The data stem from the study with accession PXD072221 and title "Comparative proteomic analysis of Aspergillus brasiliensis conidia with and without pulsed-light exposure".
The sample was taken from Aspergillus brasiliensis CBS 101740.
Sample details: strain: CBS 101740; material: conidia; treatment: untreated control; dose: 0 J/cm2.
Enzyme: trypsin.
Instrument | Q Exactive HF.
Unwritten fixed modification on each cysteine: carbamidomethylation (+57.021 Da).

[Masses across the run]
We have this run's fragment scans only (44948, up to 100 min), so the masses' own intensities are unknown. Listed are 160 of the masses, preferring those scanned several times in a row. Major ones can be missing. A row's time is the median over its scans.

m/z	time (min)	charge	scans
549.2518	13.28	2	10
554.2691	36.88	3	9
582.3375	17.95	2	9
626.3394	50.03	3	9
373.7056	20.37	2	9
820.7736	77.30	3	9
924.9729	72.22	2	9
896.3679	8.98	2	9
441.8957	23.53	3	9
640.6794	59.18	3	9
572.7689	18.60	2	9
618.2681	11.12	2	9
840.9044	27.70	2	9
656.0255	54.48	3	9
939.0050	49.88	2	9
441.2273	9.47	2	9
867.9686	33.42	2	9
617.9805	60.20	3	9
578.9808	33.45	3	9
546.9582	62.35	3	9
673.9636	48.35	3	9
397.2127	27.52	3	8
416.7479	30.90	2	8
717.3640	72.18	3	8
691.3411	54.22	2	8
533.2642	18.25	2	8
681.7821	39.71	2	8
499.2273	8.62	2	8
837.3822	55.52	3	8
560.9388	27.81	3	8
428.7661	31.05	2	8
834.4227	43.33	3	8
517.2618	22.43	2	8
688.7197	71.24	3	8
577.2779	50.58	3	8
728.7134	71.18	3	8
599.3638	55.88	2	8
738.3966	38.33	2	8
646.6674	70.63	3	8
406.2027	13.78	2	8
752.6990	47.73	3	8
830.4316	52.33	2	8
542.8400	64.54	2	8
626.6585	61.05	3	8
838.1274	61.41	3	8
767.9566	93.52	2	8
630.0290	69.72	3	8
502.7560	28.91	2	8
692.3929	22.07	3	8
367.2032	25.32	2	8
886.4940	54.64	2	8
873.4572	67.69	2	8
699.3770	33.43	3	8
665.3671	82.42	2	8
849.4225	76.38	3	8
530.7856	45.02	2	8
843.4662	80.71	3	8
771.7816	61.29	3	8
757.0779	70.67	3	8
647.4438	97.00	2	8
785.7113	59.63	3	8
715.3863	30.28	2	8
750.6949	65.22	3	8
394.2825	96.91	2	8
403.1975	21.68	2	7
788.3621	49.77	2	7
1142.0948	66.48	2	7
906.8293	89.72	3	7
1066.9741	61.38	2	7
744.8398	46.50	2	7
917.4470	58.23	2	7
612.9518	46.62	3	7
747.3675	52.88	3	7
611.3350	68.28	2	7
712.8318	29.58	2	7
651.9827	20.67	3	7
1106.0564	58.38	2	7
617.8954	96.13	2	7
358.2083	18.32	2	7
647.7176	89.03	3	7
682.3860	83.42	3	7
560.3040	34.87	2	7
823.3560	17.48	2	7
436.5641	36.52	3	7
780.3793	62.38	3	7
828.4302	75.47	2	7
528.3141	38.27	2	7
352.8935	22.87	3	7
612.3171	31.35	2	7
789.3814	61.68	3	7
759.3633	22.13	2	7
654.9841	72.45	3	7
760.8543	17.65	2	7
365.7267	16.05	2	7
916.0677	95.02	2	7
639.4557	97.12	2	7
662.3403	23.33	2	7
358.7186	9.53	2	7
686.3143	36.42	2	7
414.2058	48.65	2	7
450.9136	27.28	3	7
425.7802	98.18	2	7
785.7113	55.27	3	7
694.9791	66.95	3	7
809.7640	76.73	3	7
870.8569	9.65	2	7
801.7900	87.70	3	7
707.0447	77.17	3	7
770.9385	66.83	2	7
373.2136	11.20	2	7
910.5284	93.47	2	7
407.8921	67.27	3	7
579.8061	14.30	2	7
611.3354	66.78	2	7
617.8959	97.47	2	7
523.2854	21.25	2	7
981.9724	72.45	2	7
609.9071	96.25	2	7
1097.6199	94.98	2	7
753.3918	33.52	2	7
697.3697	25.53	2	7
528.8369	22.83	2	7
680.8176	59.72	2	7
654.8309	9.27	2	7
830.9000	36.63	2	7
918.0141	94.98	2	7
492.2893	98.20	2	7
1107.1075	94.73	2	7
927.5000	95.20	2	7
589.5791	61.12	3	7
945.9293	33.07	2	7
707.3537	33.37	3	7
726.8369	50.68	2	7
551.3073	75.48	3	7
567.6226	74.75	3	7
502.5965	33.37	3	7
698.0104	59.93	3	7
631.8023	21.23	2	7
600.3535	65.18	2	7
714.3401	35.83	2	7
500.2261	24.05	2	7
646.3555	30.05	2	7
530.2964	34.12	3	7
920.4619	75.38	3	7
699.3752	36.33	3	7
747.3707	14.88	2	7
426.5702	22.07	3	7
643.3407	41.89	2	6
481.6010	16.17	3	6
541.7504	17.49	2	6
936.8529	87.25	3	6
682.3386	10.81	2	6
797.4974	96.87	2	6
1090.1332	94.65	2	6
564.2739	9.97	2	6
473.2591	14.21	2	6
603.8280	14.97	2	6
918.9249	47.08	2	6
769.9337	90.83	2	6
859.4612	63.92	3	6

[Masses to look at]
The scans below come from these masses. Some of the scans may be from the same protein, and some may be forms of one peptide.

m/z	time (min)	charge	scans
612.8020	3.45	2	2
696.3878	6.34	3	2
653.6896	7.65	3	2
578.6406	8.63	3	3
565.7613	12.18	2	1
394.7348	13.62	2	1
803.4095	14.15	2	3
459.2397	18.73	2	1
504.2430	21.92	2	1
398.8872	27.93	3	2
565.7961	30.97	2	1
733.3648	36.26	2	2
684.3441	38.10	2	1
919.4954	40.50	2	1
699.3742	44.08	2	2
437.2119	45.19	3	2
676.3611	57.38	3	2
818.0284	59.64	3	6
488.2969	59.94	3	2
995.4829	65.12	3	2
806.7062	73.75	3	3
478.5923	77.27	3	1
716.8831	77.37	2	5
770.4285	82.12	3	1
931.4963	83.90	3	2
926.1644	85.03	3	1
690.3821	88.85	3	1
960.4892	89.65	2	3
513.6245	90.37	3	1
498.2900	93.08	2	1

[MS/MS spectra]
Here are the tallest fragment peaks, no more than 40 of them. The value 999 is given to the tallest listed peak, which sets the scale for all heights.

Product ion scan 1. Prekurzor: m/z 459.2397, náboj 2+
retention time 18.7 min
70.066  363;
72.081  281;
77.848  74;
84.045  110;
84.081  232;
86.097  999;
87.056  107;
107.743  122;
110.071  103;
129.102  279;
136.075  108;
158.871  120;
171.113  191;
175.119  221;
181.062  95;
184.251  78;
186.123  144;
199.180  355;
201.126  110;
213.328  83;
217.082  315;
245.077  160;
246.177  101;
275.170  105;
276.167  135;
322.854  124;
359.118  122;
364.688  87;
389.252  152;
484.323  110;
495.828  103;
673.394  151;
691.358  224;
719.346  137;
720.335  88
Likeliest peptide: DENVAITR [95%]
Protein: Elongation factor 1-gamma (ASPBRDRAFT_132450, A0A1L9UBW1)
Explained peaks: y1 at 175.119 | y2 at 276.167 | y3 at 389.252 | y6 at 673.394 | b2 at 245.077 | b3 at 359.118 | a2 at 217.082 | int VA at 171.113 | imm V at 72.081 | imm E-H2O at 84.045 | imm L/I at 86.097 | imm N at 87.056

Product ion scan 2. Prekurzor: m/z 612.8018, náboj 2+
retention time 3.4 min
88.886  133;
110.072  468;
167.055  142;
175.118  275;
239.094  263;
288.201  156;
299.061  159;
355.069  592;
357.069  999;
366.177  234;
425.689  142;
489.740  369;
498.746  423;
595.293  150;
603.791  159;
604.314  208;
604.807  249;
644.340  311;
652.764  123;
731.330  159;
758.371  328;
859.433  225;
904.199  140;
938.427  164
Likeliest peptide: LDHTNPEDRK [90%]
Protein: Elongation factor 1-gamma (ASPBRDRAFT_132450, A0A1L9UBW1)
Explained peaks: y5 at 644.340 | y6 at 758.371 | y7 at 859.433 | y8²⁺ at 498.746 | b3 at 366.177 | y8-H2O²⁺ at 489.740 | prec-H2O²⁺ at 603.791 | imm H at 110.072

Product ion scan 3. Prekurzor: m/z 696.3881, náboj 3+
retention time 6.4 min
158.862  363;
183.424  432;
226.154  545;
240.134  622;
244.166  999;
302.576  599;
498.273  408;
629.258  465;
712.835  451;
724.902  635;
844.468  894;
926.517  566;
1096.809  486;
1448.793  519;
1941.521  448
Likeliest peptide: KEAAPAAPAEPKPAEEKKPK [60%]
Protein: Elongation factor 1-gamma (ASPBRDRAFT_132450, A0A1L9UBW1), if the peptide is right
Explained peaks: y2 at 244.166 | y8 at 926.517 | y13 at 1448.793 | y13²⁺ at 724.902 | y16²⁺ at 844.468 | y2-H2O at 226.154 | b2-H2O at 240.134

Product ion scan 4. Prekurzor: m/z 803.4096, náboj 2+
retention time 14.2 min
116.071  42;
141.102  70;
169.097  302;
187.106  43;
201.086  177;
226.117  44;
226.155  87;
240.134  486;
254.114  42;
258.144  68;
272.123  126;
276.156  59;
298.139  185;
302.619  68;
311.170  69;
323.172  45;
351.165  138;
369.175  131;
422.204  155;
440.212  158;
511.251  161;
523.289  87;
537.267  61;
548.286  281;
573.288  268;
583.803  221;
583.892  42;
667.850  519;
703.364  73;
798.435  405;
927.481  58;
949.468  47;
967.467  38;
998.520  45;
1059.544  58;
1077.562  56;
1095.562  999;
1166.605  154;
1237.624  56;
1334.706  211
Likeliest peptide: EAAPAAPAEPKPAEEK [99%]
Protein: Elongation factor 1-gamma (ASPBRDRAFT_132450, A0A1L9UBW1)
Explained peaks: y2 at 276.156 | y5 at 573.288 | y7 at 798.435 | y8 at 927.481 | y9 at 998.520 | y10 at 1095.562 | y10²⁺ at 548.286 | y11 at 1166.605 | y11²⁺ at 583.803 | y12 at 1237.624 | y13 at 1334.706 | y13²⁺ at 667.850 | y14²⁺ at 703.364 | b2 at 201.086 | b3 at 272.123 | b4 at 369.175 | b5 at 440.212 | b6 at 511.251 | y2-H2O at 258.144 | y10-H2O at 1077.562 | b3-H2O at 254.114 | b4-H2O at 351.165 | b5-H2O at 422.204 | int AP-CO at 141.102 | int AP at 169.097 | int PK at 226.155 | int AAP at 240.134 | int PAE at 298.139 | int AAPA at 311.170 | int PAEPK at 523.289 | int PAAPAE at 537.267

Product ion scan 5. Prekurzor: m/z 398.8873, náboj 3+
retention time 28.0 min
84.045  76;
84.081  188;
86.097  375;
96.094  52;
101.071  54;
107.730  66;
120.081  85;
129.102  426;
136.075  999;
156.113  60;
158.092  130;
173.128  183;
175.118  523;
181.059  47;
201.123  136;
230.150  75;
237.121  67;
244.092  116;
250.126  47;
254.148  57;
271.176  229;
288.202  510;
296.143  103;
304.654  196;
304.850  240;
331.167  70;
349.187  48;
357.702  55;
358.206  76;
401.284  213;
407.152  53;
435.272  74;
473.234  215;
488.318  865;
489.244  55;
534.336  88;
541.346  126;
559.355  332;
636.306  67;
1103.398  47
Likeliest peptide: TKQDYASILR [99%]
Protein: Elongation factor 1-gamma (ASPBRDRAFT_132450, A0A1L9UBW1)
Explained peaks: y1 at 175.118 | y2 at 288.202 | y3 at 401.284 | y4 at 488.318 | y5 at 559.355 | b2 at 230.150 | b3 at 358.206 | b4 at 473.234 | b4²⁺ at 237.121 | y1-NH3 at 158.092 | y2-NH3 at 271.176 | y5-H2O at 541.346 | int SI-CO at 173.128 | int SI at 201.123 | int QD at 244.092 | int QDY at 407.152 | imm Q-NH3 at 84.045 | imm K-NH3 at 84.081 | imm L/I at 86.097 | imm Q at 101.071 | imm Y at 136.075

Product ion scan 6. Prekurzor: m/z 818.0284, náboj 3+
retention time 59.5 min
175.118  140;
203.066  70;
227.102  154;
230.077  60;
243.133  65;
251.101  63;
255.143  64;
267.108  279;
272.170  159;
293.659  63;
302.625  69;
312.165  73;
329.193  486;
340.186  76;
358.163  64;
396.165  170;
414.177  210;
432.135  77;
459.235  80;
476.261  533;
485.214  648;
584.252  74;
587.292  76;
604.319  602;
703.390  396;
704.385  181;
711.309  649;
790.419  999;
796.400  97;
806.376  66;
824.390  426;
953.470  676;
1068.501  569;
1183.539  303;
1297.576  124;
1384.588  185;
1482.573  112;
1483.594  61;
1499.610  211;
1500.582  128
Likeliest peptide: unassigned

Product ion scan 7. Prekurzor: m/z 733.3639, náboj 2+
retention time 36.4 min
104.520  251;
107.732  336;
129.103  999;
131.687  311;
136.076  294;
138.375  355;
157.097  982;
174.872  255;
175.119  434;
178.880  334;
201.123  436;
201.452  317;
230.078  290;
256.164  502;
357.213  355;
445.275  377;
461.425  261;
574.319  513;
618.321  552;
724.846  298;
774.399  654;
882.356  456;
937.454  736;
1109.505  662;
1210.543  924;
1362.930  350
Likeliest peptide: GVVTGDYAEEGLQK [99%]
Protein: AB hydrolase-1 domain-containing protein (ASPBRDRAFT_170790, A0A1L9UY89)
Explained peaks: y4 at 445.275 | y5 at 574.319 | y7 at 774.399 | y8 at 937.454 | y10 at 1109.505 | y11 at 1210.543 | b2 at 157.097 | b3 at 256.164 | b4 at 357.213 | a2 at 129.103 | prec-NH3²⁺ at 724.846 | int VT at 201.123 | imm Y at 136.076

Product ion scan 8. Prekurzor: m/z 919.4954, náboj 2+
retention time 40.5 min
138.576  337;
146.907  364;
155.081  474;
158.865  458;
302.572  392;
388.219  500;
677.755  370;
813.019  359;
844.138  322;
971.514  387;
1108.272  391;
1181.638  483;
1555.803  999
Likeliest peptide: GPKPYNPIVQLQDGPSK [90%]
Protein: Carrier domain-containing protein (ASPBRDRAFT_131188, A0A1L9UCM5)
Explained peaks: y4 at 388.219 | y9 at 971.514 | y11 at 1181.638 | y14 at 1555.803 | b2 at 155.081

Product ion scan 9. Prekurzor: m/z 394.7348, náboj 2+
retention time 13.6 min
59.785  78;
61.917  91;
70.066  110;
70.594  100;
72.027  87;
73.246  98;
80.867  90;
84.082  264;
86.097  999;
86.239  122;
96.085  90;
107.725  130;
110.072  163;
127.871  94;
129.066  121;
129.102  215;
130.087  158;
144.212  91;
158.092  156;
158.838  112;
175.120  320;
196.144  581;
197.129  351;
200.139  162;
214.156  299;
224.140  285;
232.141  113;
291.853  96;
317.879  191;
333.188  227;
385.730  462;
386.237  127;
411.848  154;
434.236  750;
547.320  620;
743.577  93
Likeliest peptide: QIITTGR [99%]
Protein: mitochondrial processing peptidase (ASPBRDRAFT_52481, A0A1L9URW4)
Explained peaks: y1 at 175.120 | y2 at 232.141 | y3 at 333.188 | y4 at 434.236 | y5 at 547.320 | y1-NH3 at 158.092 | b2-H2O at 224.140 | a2 at 214.156 | prec-H2O²⁺ at 385.730 | imm L/I at 86.097

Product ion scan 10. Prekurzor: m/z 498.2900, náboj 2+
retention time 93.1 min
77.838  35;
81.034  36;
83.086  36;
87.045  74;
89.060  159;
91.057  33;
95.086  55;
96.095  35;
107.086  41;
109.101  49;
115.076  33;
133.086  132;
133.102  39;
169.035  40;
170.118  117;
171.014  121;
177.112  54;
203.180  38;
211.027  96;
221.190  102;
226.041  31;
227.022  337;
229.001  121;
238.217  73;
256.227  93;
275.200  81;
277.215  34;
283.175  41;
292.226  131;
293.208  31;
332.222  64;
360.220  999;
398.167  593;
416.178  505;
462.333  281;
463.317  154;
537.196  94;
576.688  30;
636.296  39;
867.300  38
Likeliest peptide: no reliable match

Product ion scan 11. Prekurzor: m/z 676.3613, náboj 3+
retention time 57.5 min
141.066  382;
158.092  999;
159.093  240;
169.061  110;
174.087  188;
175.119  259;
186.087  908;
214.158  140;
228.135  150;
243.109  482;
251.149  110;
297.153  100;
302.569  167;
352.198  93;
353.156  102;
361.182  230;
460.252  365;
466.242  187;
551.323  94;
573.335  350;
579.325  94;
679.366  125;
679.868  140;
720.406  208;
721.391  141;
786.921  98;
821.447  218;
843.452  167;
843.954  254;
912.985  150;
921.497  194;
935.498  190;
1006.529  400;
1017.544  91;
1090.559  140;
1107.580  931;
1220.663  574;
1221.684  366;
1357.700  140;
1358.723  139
Likeliest peptide: NAGVLNTHLTANTFLVGER [99%]
Protein: Elongation factor 1-gamma (ASPBRDRAFT_132450, A0A1L9UBW1)
Explained peaks: y1 at 175.119 | y3 at 361.182 | y4 at 460.252 | y5 at 573.335 | y6 at 720.406 | y7 at 821.447 | y8 at 935.498 | y9 at 1006.529 | y10 at 1107.580 | y11 at 1220.663 | y12²⁺ at 679.366 | y15²⁺ at 843.452 | y17²⁺ at 921.497 | b2 at 186.087 | b3 at 243.109 | y10-NH3 at 1090.559 | y17-NH3²⁺ at 912.985 | b2-NH3 at 169.061 | a2 at 158.092 | int LN at 228.135 | int HL at 251.149 | int THL at 352.198 | int NTH at 353.156 | int LNTH at 466.242 | y12²⁺ isotope at 679.868 | y15²⁺ isotope at 843.954

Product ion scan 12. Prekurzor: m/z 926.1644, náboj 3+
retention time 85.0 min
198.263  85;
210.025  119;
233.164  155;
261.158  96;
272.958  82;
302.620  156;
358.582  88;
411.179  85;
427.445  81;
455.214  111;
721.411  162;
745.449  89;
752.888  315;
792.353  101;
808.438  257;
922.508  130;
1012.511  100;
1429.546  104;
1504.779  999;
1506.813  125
Likeliest peptide: FLSPNTAAMLLIPELDEISPAHLQR [60%]
Protein: AB hydrolase-1 domain-containing protein (ASPBRDRAFT_170790, A0A1L9UY89), if the peptide is right
Explained peaks: y6 at 721.411 | y7 at 808.438 | y13 at 1504.779 | y13²⁺ at 752.888 | y16²⁺ at 922.508 | b2 at 261.158 | a2 at 233.164 | int PELD at 455.214

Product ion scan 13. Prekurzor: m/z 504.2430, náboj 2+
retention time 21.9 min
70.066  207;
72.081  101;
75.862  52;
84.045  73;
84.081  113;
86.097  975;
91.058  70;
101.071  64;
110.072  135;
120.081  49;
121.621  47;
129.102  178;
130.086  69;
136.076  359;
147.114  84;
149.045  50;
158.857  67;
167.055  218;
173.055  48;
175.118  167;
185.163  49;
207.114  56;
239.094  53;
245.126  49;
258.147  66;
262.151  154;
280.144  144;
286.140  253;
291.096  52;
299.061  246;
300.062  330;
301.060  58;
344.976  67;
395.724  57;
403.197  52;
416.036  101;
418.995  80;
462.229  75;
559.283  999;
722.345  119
Likeliest peptide: GDLYPAESR [99%]
Protein: AB hydrolase-1 domain-containing protein (ASPBRDRAFT_170790, A0A1L9UY89)
Explained peaks: y1 at 175.118 | y2 at 262.151 | y4 at 462.229 | y5 at 559.283 | y5²⁺ at 280.144 | y6 at 722.345 | b2 at 173.055 | b3 at 286.140 | y2-NH3 at 245.126 | a3 at 258.147 | imm P at 70.066 | imm E-H2O at 84.045 | imm L/I at 86.097 | imm Y at 136.076

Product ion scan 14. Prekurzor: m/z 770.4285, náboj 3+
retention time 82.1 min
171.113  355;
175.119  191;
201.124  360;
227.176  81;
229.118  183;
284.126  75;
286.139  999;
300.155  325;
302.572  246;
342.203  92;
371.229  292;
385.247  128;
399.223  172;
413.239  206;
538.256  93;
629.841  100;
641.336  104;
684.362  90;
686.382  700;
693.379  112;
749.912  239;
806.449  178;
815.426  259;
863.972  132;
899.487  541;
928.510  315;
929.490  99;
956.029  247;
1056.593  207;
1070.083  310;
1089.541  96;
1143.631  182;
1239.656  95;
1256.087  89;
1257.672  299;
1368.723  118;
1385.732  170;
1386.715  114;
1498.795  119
Likeliest peptide: AVDILADILQNSKLEPTAIER [99%]
Protein: mitochondrial processing peptidase (ASPBRDRAFT_52481, A0A1L9URW4)
Explained peaks: y1 at 175.119 | y6 at 686.382 | y7 at 815.426 | y8 at 928.510 | y9 at 1056.593 | y10 at 1143.631 | y11 at 1257.672 | y12 at 1385.732 | y12²⁺ at 693.379 | y13²⁺ at 749.912 | y14²⁺ at 806.449 | y15²⁺ at 863.972 | y16²⁺ at 899.487 | y17²⁺ at 956.029 | y19²⁺ at 1070.083 | b2 at 171.113 | b3 at 286.139 | b4 at 399.223 | y11-H2O at 1239.656 | y12-NH3 at 1368.723 | y12-H2O²⁺ at 684.362 | a4 at 371.229 | int DI-CO at 201.124 | int IL at 227.176 | int DI at 229.118 | int LAD at 300.155 | int DIL at 342.203 | int DILA at 413.239

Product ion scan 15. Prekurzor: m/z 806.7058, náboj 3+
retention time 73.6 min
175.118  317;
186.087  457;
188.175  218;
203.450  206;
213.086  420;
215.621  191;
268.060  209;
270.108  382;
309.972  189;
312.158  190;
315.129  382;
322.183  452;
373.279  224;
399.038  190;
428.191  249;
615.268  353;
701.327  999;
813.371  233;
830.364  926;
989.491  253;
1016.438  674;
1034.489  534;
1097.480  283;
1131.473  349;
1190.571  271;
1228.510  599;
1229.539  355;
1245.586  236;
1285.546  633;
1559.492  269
Likeliest peptide: GQEFKPAFEVGPDWESYEFR [99%]
Protein: Elongation factor 1-gamma (ASPBRDRAFT_132450, A0A1L9UBW1)
Explained peaks: y1 at 175.118 | y2 at 322.183 | y5 at 701.327 | y6 at 830.364 | y7 at 1016.438 | y8 at 1131.473 | y9 at 1228.510 | y10 at 1285.546 | b2 at 186.087 | b3 at 315.129 | b9 at 1034.489 | b11 at 1190.571 | int PD at 213.086 | int GPD at 270.108

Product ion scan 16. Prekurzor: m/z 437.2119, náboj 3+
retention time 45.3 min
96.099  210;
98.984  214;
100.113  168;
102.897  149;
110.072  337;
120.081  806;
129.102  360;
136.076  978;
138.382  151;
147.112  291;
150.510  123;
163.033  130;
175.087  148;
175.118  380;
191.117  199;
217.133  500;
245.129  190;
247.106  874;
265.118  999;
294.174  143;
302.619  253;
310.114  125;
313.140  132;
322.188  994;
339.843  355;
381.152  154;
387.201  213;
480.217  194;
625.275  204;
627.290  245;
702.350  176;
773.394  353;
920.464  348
Likeliest peptide: EYPFADGHVFK [99%]
Protein: Elongation factor 1-gamma (ASPBRDRAFT_132450, A0A1L9UBW1)
Explained peaks: y1 at 147.112 | y5²⁺ at 294.174 | y6 at 702.350 | y7 at 773.394 | y7²⁺ at 387.201 | y8 at 920.464 | y9³⁺ at 339.843 | y1-H2O at 129.102 | a2 at 265.118 | int PF-CO at 217.133 | int PF at 245.129 | int DGH at 310.114 | int ADGH at 381.152 | int PFADGH at 625.275 | imm H at 110.072 | imm F at 120.081 | imm Y at 136.076

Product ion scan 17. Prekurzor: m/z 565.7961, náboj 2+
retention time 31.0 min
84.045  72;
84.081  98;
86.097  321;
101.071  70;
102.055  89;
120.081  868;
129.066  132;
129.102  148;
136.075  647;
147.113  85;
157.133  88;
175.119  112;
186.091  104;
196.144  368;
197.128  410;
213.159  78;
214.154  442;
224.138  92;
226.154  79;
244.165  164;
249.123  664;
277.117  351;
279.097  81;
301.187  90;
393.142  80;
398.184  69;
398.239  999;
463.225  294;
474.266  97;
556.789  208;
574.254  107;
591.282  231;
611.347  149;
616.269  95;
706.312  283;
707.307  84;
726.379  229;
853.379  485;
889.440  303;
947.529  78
Likeliest peptide: QIYDNVPGPK [99%]
Protein: AB hydrolase-1 domain-containing protein (ASPBRDRAFT_170790, A0A1L9UY89)
Explained peaks: y1 at 147.113 | y2 at 244.165 | y3 at 301.187 | y4 at 398.239 | y6 at 611.347 | y7 at 726.379 | y8 at 889.440 | y1-H2O at 129.102 | y2-H2O at 226.154 | b2-H2O at 224.138 | b5-H2O at 616.269 | a1 at 101.071 | a2 at 214.154 | prec-H2O²⁺ at 556.789 | int VP at 197.128 | int YD at 279.097 | int YDN at 393.142 | imm Q-NH3 at 84.045 | imm K-NH3 at 84.081 | imm L/I at 86.097 | imm Y at 136.075

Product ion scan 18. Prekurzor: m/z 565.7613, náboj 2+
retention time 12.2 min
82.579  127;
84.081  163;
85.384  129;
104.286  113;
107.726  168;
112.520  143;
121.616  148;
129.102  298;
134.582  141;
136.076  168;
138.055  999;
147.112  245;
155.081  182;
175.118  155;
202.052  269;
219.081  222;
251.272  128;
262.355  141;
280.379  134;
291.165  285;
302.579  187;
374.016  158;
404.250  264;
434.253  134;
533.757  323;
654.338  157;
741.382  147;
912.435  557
Likeliest peptide: AM[+15.9949]GNSSYLGSK [99%]
Protein: mitochondrial processing peptidase (ASPBRDRAFT_52481, A0A1L9URW4)
Explained peaks: y1 at 147.112 | y3 at 291.165 | y4 at 404.250 | y6 at 654.338 | y7 at 741.382 | y9 at 912.435 | b2 at 219.081 | y1-H2O at 129.102 | b2-CH4SO at 155.081 | prec-CH4SO²⁺ at 533.757 | imm K-NH3 at 84.081 | imm Y at 136.076

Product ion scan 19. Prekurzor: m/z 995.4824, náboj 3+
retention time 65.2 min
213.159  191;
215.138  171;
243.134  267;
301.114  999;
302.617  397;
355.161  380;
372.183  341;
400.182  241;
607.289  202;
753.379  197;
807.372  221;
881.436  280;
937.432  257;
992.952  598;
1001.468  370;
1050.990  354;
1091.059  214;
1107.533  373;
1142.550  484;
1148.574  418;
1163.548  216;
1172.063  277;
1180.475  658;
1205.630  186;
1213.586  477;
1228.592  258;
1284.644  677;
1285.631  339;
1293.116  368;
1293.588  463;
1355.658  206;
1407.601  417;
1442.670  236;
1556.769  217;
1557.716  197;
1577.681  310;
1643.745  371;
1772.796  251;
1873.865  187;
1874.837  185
Likeliest peptide: ANDVELELVQTESNSAAAFNQSAEYRK [99%]
Protein: Elongation factor 1-gamma (ASPBRDRAFT_132450, A0A1L9UBW1)
Explained peaks: y6 at 753.379 | y7 at 881.436 | y9 at 1142.550 | y10 at 1213.586 | y10²⁺ at 607.289 | y11 at 1284.644 | y12 at 1355.658 | y13 at 1442.670 | y14 at 1556.769 | y15 at 1643.745 | y16 at 1772.796 | y17 at 1873.865 | y17²⁺ at 937.432 | y18²⁺ at 1001.468 | y19²⁺ at 1050.990 | y20²⁺ at 1107.533 | y21²⁺ at 1172.063 | y22²⁺ at 1228.592 | y23²⁺ at 1293.116 | b3 at 301.114 | b4 at 400.182 | y18-NH3²⁺ at 992.952 | y21-NH3²⁺ at 1163.548 | a4 at 372.183 | int LV at 213.159 | int EL-CO at 215.138 | int EL at 243.134

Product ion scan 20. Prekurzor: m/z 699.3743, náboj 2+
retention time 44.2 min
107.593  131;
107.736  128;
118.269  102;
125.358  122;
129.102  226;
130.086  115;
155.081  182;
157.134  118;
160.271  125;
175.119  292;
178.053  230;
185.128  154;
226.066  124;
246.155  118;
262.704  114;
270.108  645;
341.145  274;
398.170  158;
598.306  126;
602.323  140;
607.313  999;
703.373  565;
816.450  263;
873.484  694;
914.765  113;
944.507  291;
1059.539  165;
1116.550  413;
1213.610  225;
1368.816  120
Likeliest peptide: LAPGDAGITNEIAR [99%]
Protein: peptidylprolyl isomerase (ASPBRDRAFT_548344, A0A1L9ULU1)
Explained peaks: y1 at 175.119 | y2 at 246.155 | y5 at 602.323 | y6 at 703.373 | y7 at 816.450 | y8 at 873.484 | y9 at 944.507 | y10 at 1059.539 | y11 at 1116.550 | y12 at 1213.610 | y12²⁺ at 607.313 | b2 at 185.128 | y12-H2O²⁺ at 598.306 | a2 at 157.134 | int PG at 155.081 | int PGD at 270.108 | int APGD at 341.145

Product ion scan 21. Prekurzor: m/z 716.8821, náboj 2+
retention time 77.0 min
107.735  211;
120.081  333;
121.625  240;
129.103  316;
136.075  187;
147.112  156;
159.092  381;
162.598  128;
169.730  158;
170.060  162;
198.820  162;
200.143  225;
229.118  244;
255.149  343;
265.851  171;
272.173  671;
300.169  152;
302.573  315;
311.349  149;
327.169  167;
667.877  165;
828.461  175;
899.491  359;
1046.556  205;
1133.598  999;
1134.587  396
Likeliest peptide: WLSFANSELLPR [90%]
Protein: Elongation factor 1-gamma (ASPBRDRAFT_132450, A0A1L9UBW1)
Explained peaks: y2 at 272.173 | y7 at 828.461 | y8 at 899.491 | y9 at 1046.556 | y10 at 1133.598 | b2 at 300.169 | y2-NH3 at 255.149 | imm F at 120.081 | imm W at 159.092

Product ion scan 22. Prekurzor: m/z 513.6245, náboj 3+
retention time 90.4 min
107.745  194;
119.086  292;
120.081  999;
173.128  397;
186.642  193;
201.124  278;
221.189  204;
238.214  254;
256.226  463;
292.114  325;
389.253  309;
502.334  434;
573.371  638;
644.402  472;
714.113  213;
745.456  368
Likeliest peptide: ISLADFFTAALLTR [90%]
Protein: Elongation factor 1-gamma (ASPBRDRAFT_132450, A0A1L9UBW1)
Explained peaks: y3 at 389.253 | y4 at 502.334 | y5 at 573.371 | y6 at 644.402 | y7 at 745.456 | b2 at 201.124 | a2 at 173.128 | imm F at 120.081

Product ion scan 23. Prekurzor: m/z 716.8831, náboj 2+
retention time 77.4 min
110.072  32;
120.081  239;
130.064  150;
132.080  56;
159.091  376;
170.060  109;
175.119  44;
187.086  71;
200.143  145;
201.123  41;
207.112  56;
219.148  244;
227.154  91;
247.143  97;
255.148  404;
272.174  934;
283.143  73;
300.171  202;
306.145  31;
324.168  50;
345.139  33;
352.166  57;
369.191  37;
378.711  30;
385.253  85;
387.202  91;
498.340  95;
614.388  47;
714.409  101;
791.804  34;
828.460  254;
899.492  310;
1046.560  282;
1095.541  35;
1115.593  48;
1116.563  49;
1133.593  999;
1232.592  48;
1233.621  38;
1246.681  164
Same precursor as scan 21 and at about the same time. Recurring here: that scan's b2, y2, y7, y8, y9 and y10.
Likeliest peptide: WLSFANSELLPR [99%]
Protein: Elongation factor 1-gamma (ASPBRDRAFT_132450, A0A1L9UBW1)
Explained peaks: y1 at 175.119 | y2 at 272.174 | y3 at 385.253 | y4 at 498.340 | y6 at 714.409 | y7 at 828.460 | y8 at 899.492 | y9 at 1046.560 | y10 at 1133.593 | y11 at 1246.681 | b2 at 300.171 | b3 at 387.202 | y2-NH3 at 255.148 | y10-H2O at 1115.593 | y10-NH3 at 1116.563 | b3-H2O at 369.191 | int LS at 201.123 | int SFA at 306.145 | imm F at 120.081 | imm W at 159.091

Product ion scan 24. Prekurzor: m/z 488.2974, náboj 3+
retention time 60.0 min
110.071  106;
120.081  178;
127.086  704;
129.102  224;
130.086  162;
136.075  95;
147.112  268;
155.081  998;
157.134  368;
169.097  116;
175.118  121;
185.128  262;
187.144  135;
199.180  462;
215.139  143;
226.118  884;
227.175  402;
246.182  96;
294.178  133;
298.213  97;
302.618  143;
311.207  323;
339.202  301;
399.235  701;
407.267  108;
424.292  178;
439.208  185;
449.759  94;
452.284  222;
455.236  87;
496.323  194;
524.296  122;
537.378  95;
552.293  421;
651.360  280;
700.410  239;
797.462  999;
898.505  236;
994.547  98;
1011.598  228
Likeliest peptide: GPAIILTPGFHLVK [99%]
Protein: AB hydrolase-1 domain-containing protein (ASPBRDRAFT_170790, A0A1L9UY89)
Explained peaks: y1 at 147.112 | y2 at 246.182 | y4 at 496.323 | y6 at 700.410 | y7 at 797.462 | y7²⁺ at 399.235 | y8 at 898.505 | y8²⁺ at 449.759 | y9 at 1011.598 | b2 at 155.081 | b3 at 226.118 | b4 at 339.202 | b5 at 452.284 | y1-H2O at 129.102 | y1-NH3 at 130.086 | a2 at 127.086 | a4 at 311.207 | a5 at 424.292 | int AI-CO at 157.134 | int PA at 169.097 | int AI at 185.128 | int LT-CO at 187.144 | int II-CO at 199.180 | int LT at 215.139 | int II at 227.175 | int AII at 298.213 | int PGFH at 439.208 | int GFHL at 455.236 | int PGFHL at 552.293 | int PGFHLV at 651.360 | imm H at 110.071 | imm F at 120.081

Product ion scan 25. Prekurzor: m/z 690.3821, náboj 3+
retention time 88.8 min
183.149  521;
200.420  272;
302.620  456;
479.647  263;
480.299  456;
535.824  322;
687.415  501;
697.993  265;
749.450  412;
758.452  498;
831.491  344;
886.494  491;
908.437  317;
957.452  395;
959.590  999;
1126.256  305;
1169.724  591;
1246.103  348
Likeliest peptide: LTEDQALWIIQAGTQLLR [60%]
Protein: Serine/threonine-protein phosphatase (ASPBRDRAFT_54300, A0A1L9UL65), if the peptide is right
Explained peaks: y6 at 687.415 | y7 at 758.452 | y8 at 886.494 | b8 at 957.452

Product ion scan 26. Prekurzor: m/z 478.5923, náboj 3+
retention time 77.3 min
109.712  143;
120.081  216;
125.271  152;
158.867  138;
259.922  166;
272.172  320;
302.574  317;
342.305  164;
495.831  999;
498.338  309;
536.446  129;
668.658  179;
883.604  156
Likeliest peptide: WLSFANSELLPR via the M+1 peak [60%]
Protein: Elongation factor 1-gamma (ASPBRDRAFT_132450, A0A1L9UBW1), if the peptide is right
Explained peaks: y2 at 272.172 | y4 at 498.338 | imm F at 120.081

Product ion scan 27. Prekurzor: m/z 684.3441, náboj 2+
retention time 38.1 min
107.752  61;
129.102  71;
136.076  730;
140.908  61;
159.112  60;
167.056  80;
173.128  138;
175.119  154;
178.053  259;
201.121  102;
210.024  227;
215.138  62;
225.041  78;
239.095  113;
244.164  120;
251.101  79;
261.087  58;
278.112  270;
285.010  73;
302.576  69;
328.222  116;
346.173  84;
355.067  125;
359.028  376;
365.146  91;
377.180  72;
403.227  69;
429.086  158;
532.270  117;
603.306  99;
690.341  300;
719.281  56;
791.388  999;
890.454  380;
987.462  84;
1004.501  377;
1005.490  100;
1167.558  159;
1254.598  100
Likeliest peptide: LSYNVTSAEVER [99%]
Protein: mitochondrial processing peptidase (ASPBRDRAFT_52481, A0A1L9URW4)
Explained peaks: y1 at 175.119 | y3 at 403.227 | y4 at 532.270 | y5 at 603.306 | y6 at 690.341 | y7 at 791.388 | y8 at 890.454 | y9 at 1004.501 | y10 at 1167.558 | y11 at 1254.598 | b2 at 201.121 | y9-NH3 at 987.462 | b3-H2O at 346.173 | a2 at 173.128 | int SY at 251.101 | int YN at 278.112 | int SYN at 365.146 | int YNV at 377.180 | imm Y at 136.076

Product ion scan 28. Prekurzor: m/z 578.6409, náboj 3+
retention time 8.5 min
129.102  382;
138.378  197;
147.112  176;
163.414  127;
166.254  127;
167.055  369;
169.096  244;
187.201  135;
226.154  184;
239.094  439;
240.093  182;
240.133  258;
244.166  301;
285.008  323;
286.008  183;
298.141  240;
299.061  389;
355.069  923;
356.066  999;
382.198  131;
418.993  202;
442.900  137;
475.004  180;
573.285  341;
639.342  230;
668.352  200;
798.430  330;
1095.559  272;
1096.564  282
Against scan 4, the neutral mass is about 128.10 Da heavier. Shared peaks include that scan's y5, y7 and y10. Moved by the same mass: scan 4's b6 to 639.342 (b7 here).
Likeliest peptide: KEAAPAAPAEPKPAEEK [90%]
Protein: Elongation factor 1-gamma (ASPBRDRAFT_132450, A0A1L9UBW1)
Explained peaks: y1 at 147.112 | y5 at 573.285 | y7 at 798.430 | y10 at 1095.559 | b7 at 639.342 | y1-H2O at 129.102 | b2-H2O at 240.133 | y10 isotope at 1096.564

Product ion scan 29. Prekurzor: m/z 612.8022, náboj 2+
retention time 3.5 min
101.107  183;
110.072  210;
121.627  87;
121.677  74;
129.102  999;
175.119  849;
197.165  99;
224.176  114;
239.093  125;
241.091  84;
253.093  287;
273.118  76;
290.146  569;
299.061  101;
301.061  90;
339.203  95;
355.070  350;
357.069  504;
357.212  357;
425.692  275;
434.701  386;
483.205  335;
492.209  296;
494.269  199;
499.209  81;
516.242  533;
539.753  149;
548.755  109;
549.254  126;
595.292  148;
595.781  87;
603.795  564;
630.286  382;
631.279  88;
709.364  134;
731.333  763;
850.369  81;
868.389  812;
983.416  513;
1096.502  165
Likeliest peptide: KLDHTNPEDR [99%]
Protein: Elongation factor 1-gamma (ASPBRDRAFT_132450, A0A1L9UBW1)
Explained peaks: y1 at 175.119 | y2 at 290.146 | y4 at 516.242 | y5 at 630.286 | y6 at 731.333 | y7 at 868.389 | y7²⁺ at 434.701 | y8 at 983.416 | y8²⁺ at 492.209 | y9 at 1096.502 | y9²⁺ at 548.755 | b3 at 357.212 | b4 at 494.269 | b6 at 709.364 | y2-NH3 at 273.118 | y4-NH3 at 499.209 | y7-H2O²⁺ at 425.692 | y8-H2O²⁺ at 483.205 | y9-H2O²⁺ at 539.753 | b2-H2O at 224.176 | b3-H2O at 339.203 | a1 at 101.107 | prec-H2O²⁺ at 603.795 | int DH at 253.093 | imm H at 110.072 | y9²⁺ isotope at 549.254

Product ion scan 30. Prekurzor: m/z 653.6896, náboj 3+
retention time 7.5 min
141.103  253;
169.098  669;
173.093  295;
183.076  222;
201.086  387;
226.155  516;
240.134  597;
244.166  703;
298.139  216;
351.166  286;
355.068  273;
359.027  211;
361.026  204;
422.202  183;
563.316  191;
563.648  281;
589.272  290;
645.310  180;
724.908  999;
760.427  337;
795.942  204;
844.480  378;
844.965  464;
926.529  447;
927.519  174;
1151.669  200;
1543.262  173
Against scan 4, this peptide measures about 353.24 Da heavier. The peaks in common include that scan's b2. Moved by the same mass, divided by the ion's charge: that scan's y5 to 926.529 (y8 here), y7 to 1151.669 (y10 here), y10²⁺ to 724.908 (y13²⁺ here), y11²⁺ to 760.427 (y14²⁺ here), y13²⁺ to 844.480 (y16²⁺ here).
Likeliest peptide: EAAPAAPAEPKPAEEKKPK [90%]
Protein: Elongation factor 1-gamma (ASPBRDRAFT_132450, A0A1L9UBW1)
Explained peaks: y2 at 244.166 | y8 at 926.529 | y10 at 1151.669 | y13²⁺ at 724.908 | y14²⁺ at 760.427 | y15²⁺ at 795.942 | y16²⁺ at 844.480 | y16³⁺ at 563.316 | b2 at 201.086 | y2-H2O at 226.155 | b2-H2O at 183.076 | b4-H2O at 351.166 | b5-H2O at 422.202 | a2 at 173.093 | int AP-CO at 141.103 | int AP at 169.098 | int AAP at 240.134 | int PAE at 298.139 | y16³⁺ isotope at 563.648

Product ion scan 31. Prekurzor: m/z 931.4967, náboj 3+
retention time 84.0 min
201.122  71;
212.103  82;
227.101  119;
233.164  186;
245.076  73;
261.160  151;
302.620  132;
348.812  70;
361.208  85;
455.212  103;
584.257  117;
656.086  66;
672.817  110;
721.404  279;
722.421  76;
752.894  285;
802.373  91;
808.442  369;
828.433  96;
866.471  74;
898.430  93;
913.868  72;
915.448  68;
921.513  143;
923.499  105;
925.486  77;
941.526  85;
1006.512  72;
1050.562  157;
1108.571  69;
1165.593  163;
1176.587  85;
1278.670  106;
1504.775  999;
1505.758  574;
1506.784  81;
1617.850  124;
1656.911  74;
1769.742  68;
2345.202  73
Likeliest peptide: FLSPNTAAM[+15.9949]LLIPELDEISPAHLQR [90%]
Protein: AB hydrolase-1 domain-containing protein (ASPBRDRAFT_170790, A0A1L9UY89)
Explained peaks: y6 at 721.404 | y6²⁺ at 361.208 | y7 at 808.442 | y8 at 921.513 | y9 at 1050.562 | y10 at 1165.593 | y11 at 1278.670 | y13 at 1504.775 | y13²⁺ at 752.894 | y14 at 1617.850 | b2 at 261.160 | y20-H2O²⁺ at 1108.571 | a2 at 233.164 | prec-H2O³⁺ at 925.486 | int LS at 201.122 | int PN at 212.103 | int PE at 227.101 | int DE at 245.076 | int PELD at 455.212 | int PELDE at 584.257

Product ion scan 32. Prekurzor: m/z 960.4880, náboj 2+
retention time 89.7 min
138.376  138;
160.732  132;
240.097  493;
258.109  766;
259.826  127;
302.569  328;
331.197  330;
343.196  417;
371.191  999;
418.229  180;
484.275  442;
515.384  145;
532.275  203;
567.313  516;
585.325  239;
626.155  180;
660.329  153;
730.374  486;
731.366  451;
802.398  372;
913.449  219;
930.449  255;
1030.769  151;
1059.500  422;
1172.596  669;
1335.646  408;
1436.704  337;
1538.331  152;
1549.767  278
Likeliest peptide: [+42.0106]-ASGILTYLEQAAQNSPSK [99%]
Protein: Carrier domain-containing protein (ASPBRDRAFT_131188, A0A1L9UCM5)
Explained peaks: y3 at 331.197 | y4 at 418.229 | y5 at 532.275 | y6 at 660.329 | y7 at 731.366 | y8 at 802.398 | y9 at 930.449 | y10 at 1059.500 | y11 at 1172.596 | y12 at 1335.646 | y13 at 1436.704 | y14 at 1549.767 | b3 at 258.109 | b4 at 371.191 | b5 at 484.275 | b6 at 585.325 | y9-NH3 at 913.449 | b3-H2O at 240.097 | b6-H2O at 567.313 | b7-H2O at 730.374 | a4 at 343.196

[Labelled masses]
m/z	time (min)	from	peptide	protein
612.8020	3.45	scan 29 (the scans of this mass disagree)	KLDHTNPEDR	Elongation factor 1-gamma (A0A1L9UBW1)
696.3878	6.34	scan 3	KEAAPAAPAEPKPAEEKKPK (uncertain)	Elongation factor 1-gamma (A0A1L9UBW1), if the peptide is right
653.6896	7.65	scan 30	EAAPAAPAEPKPAEEKKPK	Elongation factor 1-gamma (A0A1L9UBW1)
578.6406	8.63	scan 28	KEAAPAAPAEPKPAEEK	Elongation factor 1-gamma (A0A1L9UBW1)
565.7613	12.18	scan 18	AM[+15.9949]GNSSYLGSK	mitochondrial processing peptidase (A0A1L9URW4)
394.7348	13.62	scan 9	QIITTGR	mitochondrial processing peptidase (A0A1L9URW4)
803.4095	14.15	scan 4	EAAPAAPAEPKPAEEK	Elongation factor 1-gamma (A0A1L9UBW1)
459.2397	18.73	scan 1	DENVAITR	Elongation factor 1-gamma (A0A1L9UBW1)
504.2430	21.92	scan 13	GDLYPAESR	AB hydrolase-1 domain-containing protein (A0A1L9UY89)
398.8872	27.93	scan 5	TKQDYASILR	Elongation factor 1-gamma (A0A1L9UBW1)
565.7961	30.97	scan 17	QIYDNVPGPK	AB hydrolase-1 domain-containing protein (A0A1L9UY89)
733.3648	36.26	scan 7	GVVTGDYAEEGLQK	AB hydrolase-1 domain-containing protein (A0A1L9UY89)
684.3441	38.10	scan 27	LSYNVTSAEVER	mitochondrial processing peptidase (A0A1L9URW4)
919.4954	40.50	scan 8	GPKPYNPIVQLQDGPSK	Carrier domain-containing protein (A0A1L9UCM5)
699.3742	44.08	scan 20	LAPGDAGITNEIAR	peptidylprolyl isomerase (A0A1L9ULU1)
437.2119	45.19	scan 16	EYPFADGHVFK	Elongation factor 1-gamma (A0A1L9UBW1)
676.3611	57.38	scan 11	NAGVLNTHLTANTFLVGER	Elongation factor 1-gamma (A0A1L9UBW1)
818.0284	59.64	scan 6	unlabelled	-
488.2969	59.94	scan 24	GPAIILTPGFHLVK	AB hydrolase-1 domain-containing protein (A0A1L9UY89)
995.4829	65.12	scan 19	ANDVELELVQTESNSAAAFNQSAEYRK	Elongation factor 1-gamma (A0A1L9UBW1)
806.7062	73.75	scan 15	GQEFKPAFEVGPDWESYEFR	Elongation factor 1-gamma (A0A1L9UBW1)
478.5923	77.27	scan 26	WLSFANSELLPR via the M+1 peak (uncertain)	Elongation factor 1-gamma (A0A1L9UBW1), if the peptide is right
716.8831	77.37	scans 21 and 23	WLSFANSELLPR	Elongation factor 1-gamma (A0A1L9UBW1)
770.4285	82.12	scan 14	AVDILADILQNSKLEPTAIER	mitochondrial processing peptidase (A0A1L9URW4)
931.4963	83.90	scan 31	FLSPNTAAM[+15.9949]LLIPELDEISPAHLQR	AB hydrolase-1 domain-containing protein (A0A1L9UY89)
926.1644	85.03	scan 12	FLSPNTAAMLLIPELDEISPAHLQR (uncertain)	AB hydrolase-1 domain-containing protein (A0A1L9UY89), if the peptide is right
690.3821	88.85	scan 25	LTEDQALWIIQAGTQLLR (uncertain)	Serine/threonine-protein phosphatase (A0A1L9UL65), if the peptide is right
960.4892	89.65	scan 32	[+42.0106]-ASGILTYLEQAAQNSPSK	Carrier domain-containing protein (A0A1L9UCM5)
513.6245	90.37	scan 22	ISLADFFTAALLTR	Elongation factor 1-gamma (A0A1L9UBW1)
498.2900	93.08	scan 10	unlabelled	-

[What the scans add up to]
- Scans 1, 2, 4, 5, 11, 15, 16, 19, 21, 22, 23, 28, 29 and 30: 13 peptides of Elongation factor 1-gamma (ASPBRDRAFT_132450, A0A1L9UBW1). These scans cover residues 24-50, 91-112, 141-173, 185-192, 230-249, 351-381 and 399-409 of its 409 residues. Scans 3 and 26 may belong here too.
- Scans 7, 13, 17, 24 and 31: 5 peptides of AB hydrolase-1 domain-containing protein (ASPBRDRAFT_170790, A0A1L9UY89). These scans cover residues 19-41, 228-262 and 274-287 of its 300 residues. Scan 12 may belong here too.
- Scans 8 and 32: 2 peptides of Carrier domain-containing protein (ASPBRDRAFT_131188, A0A1L9UCM5). These scans cover residues 2-19 and 644-660 of its 925 residues.
- Scans 9, 14, 18 and 27: 4 peptides of mitochondrial processing peptidase (ASPBRDRAFT_52481, A0A1L9URW4). These scans cover residues 451-471, 630-640, 693-704 and 730-736 of its 794 residues.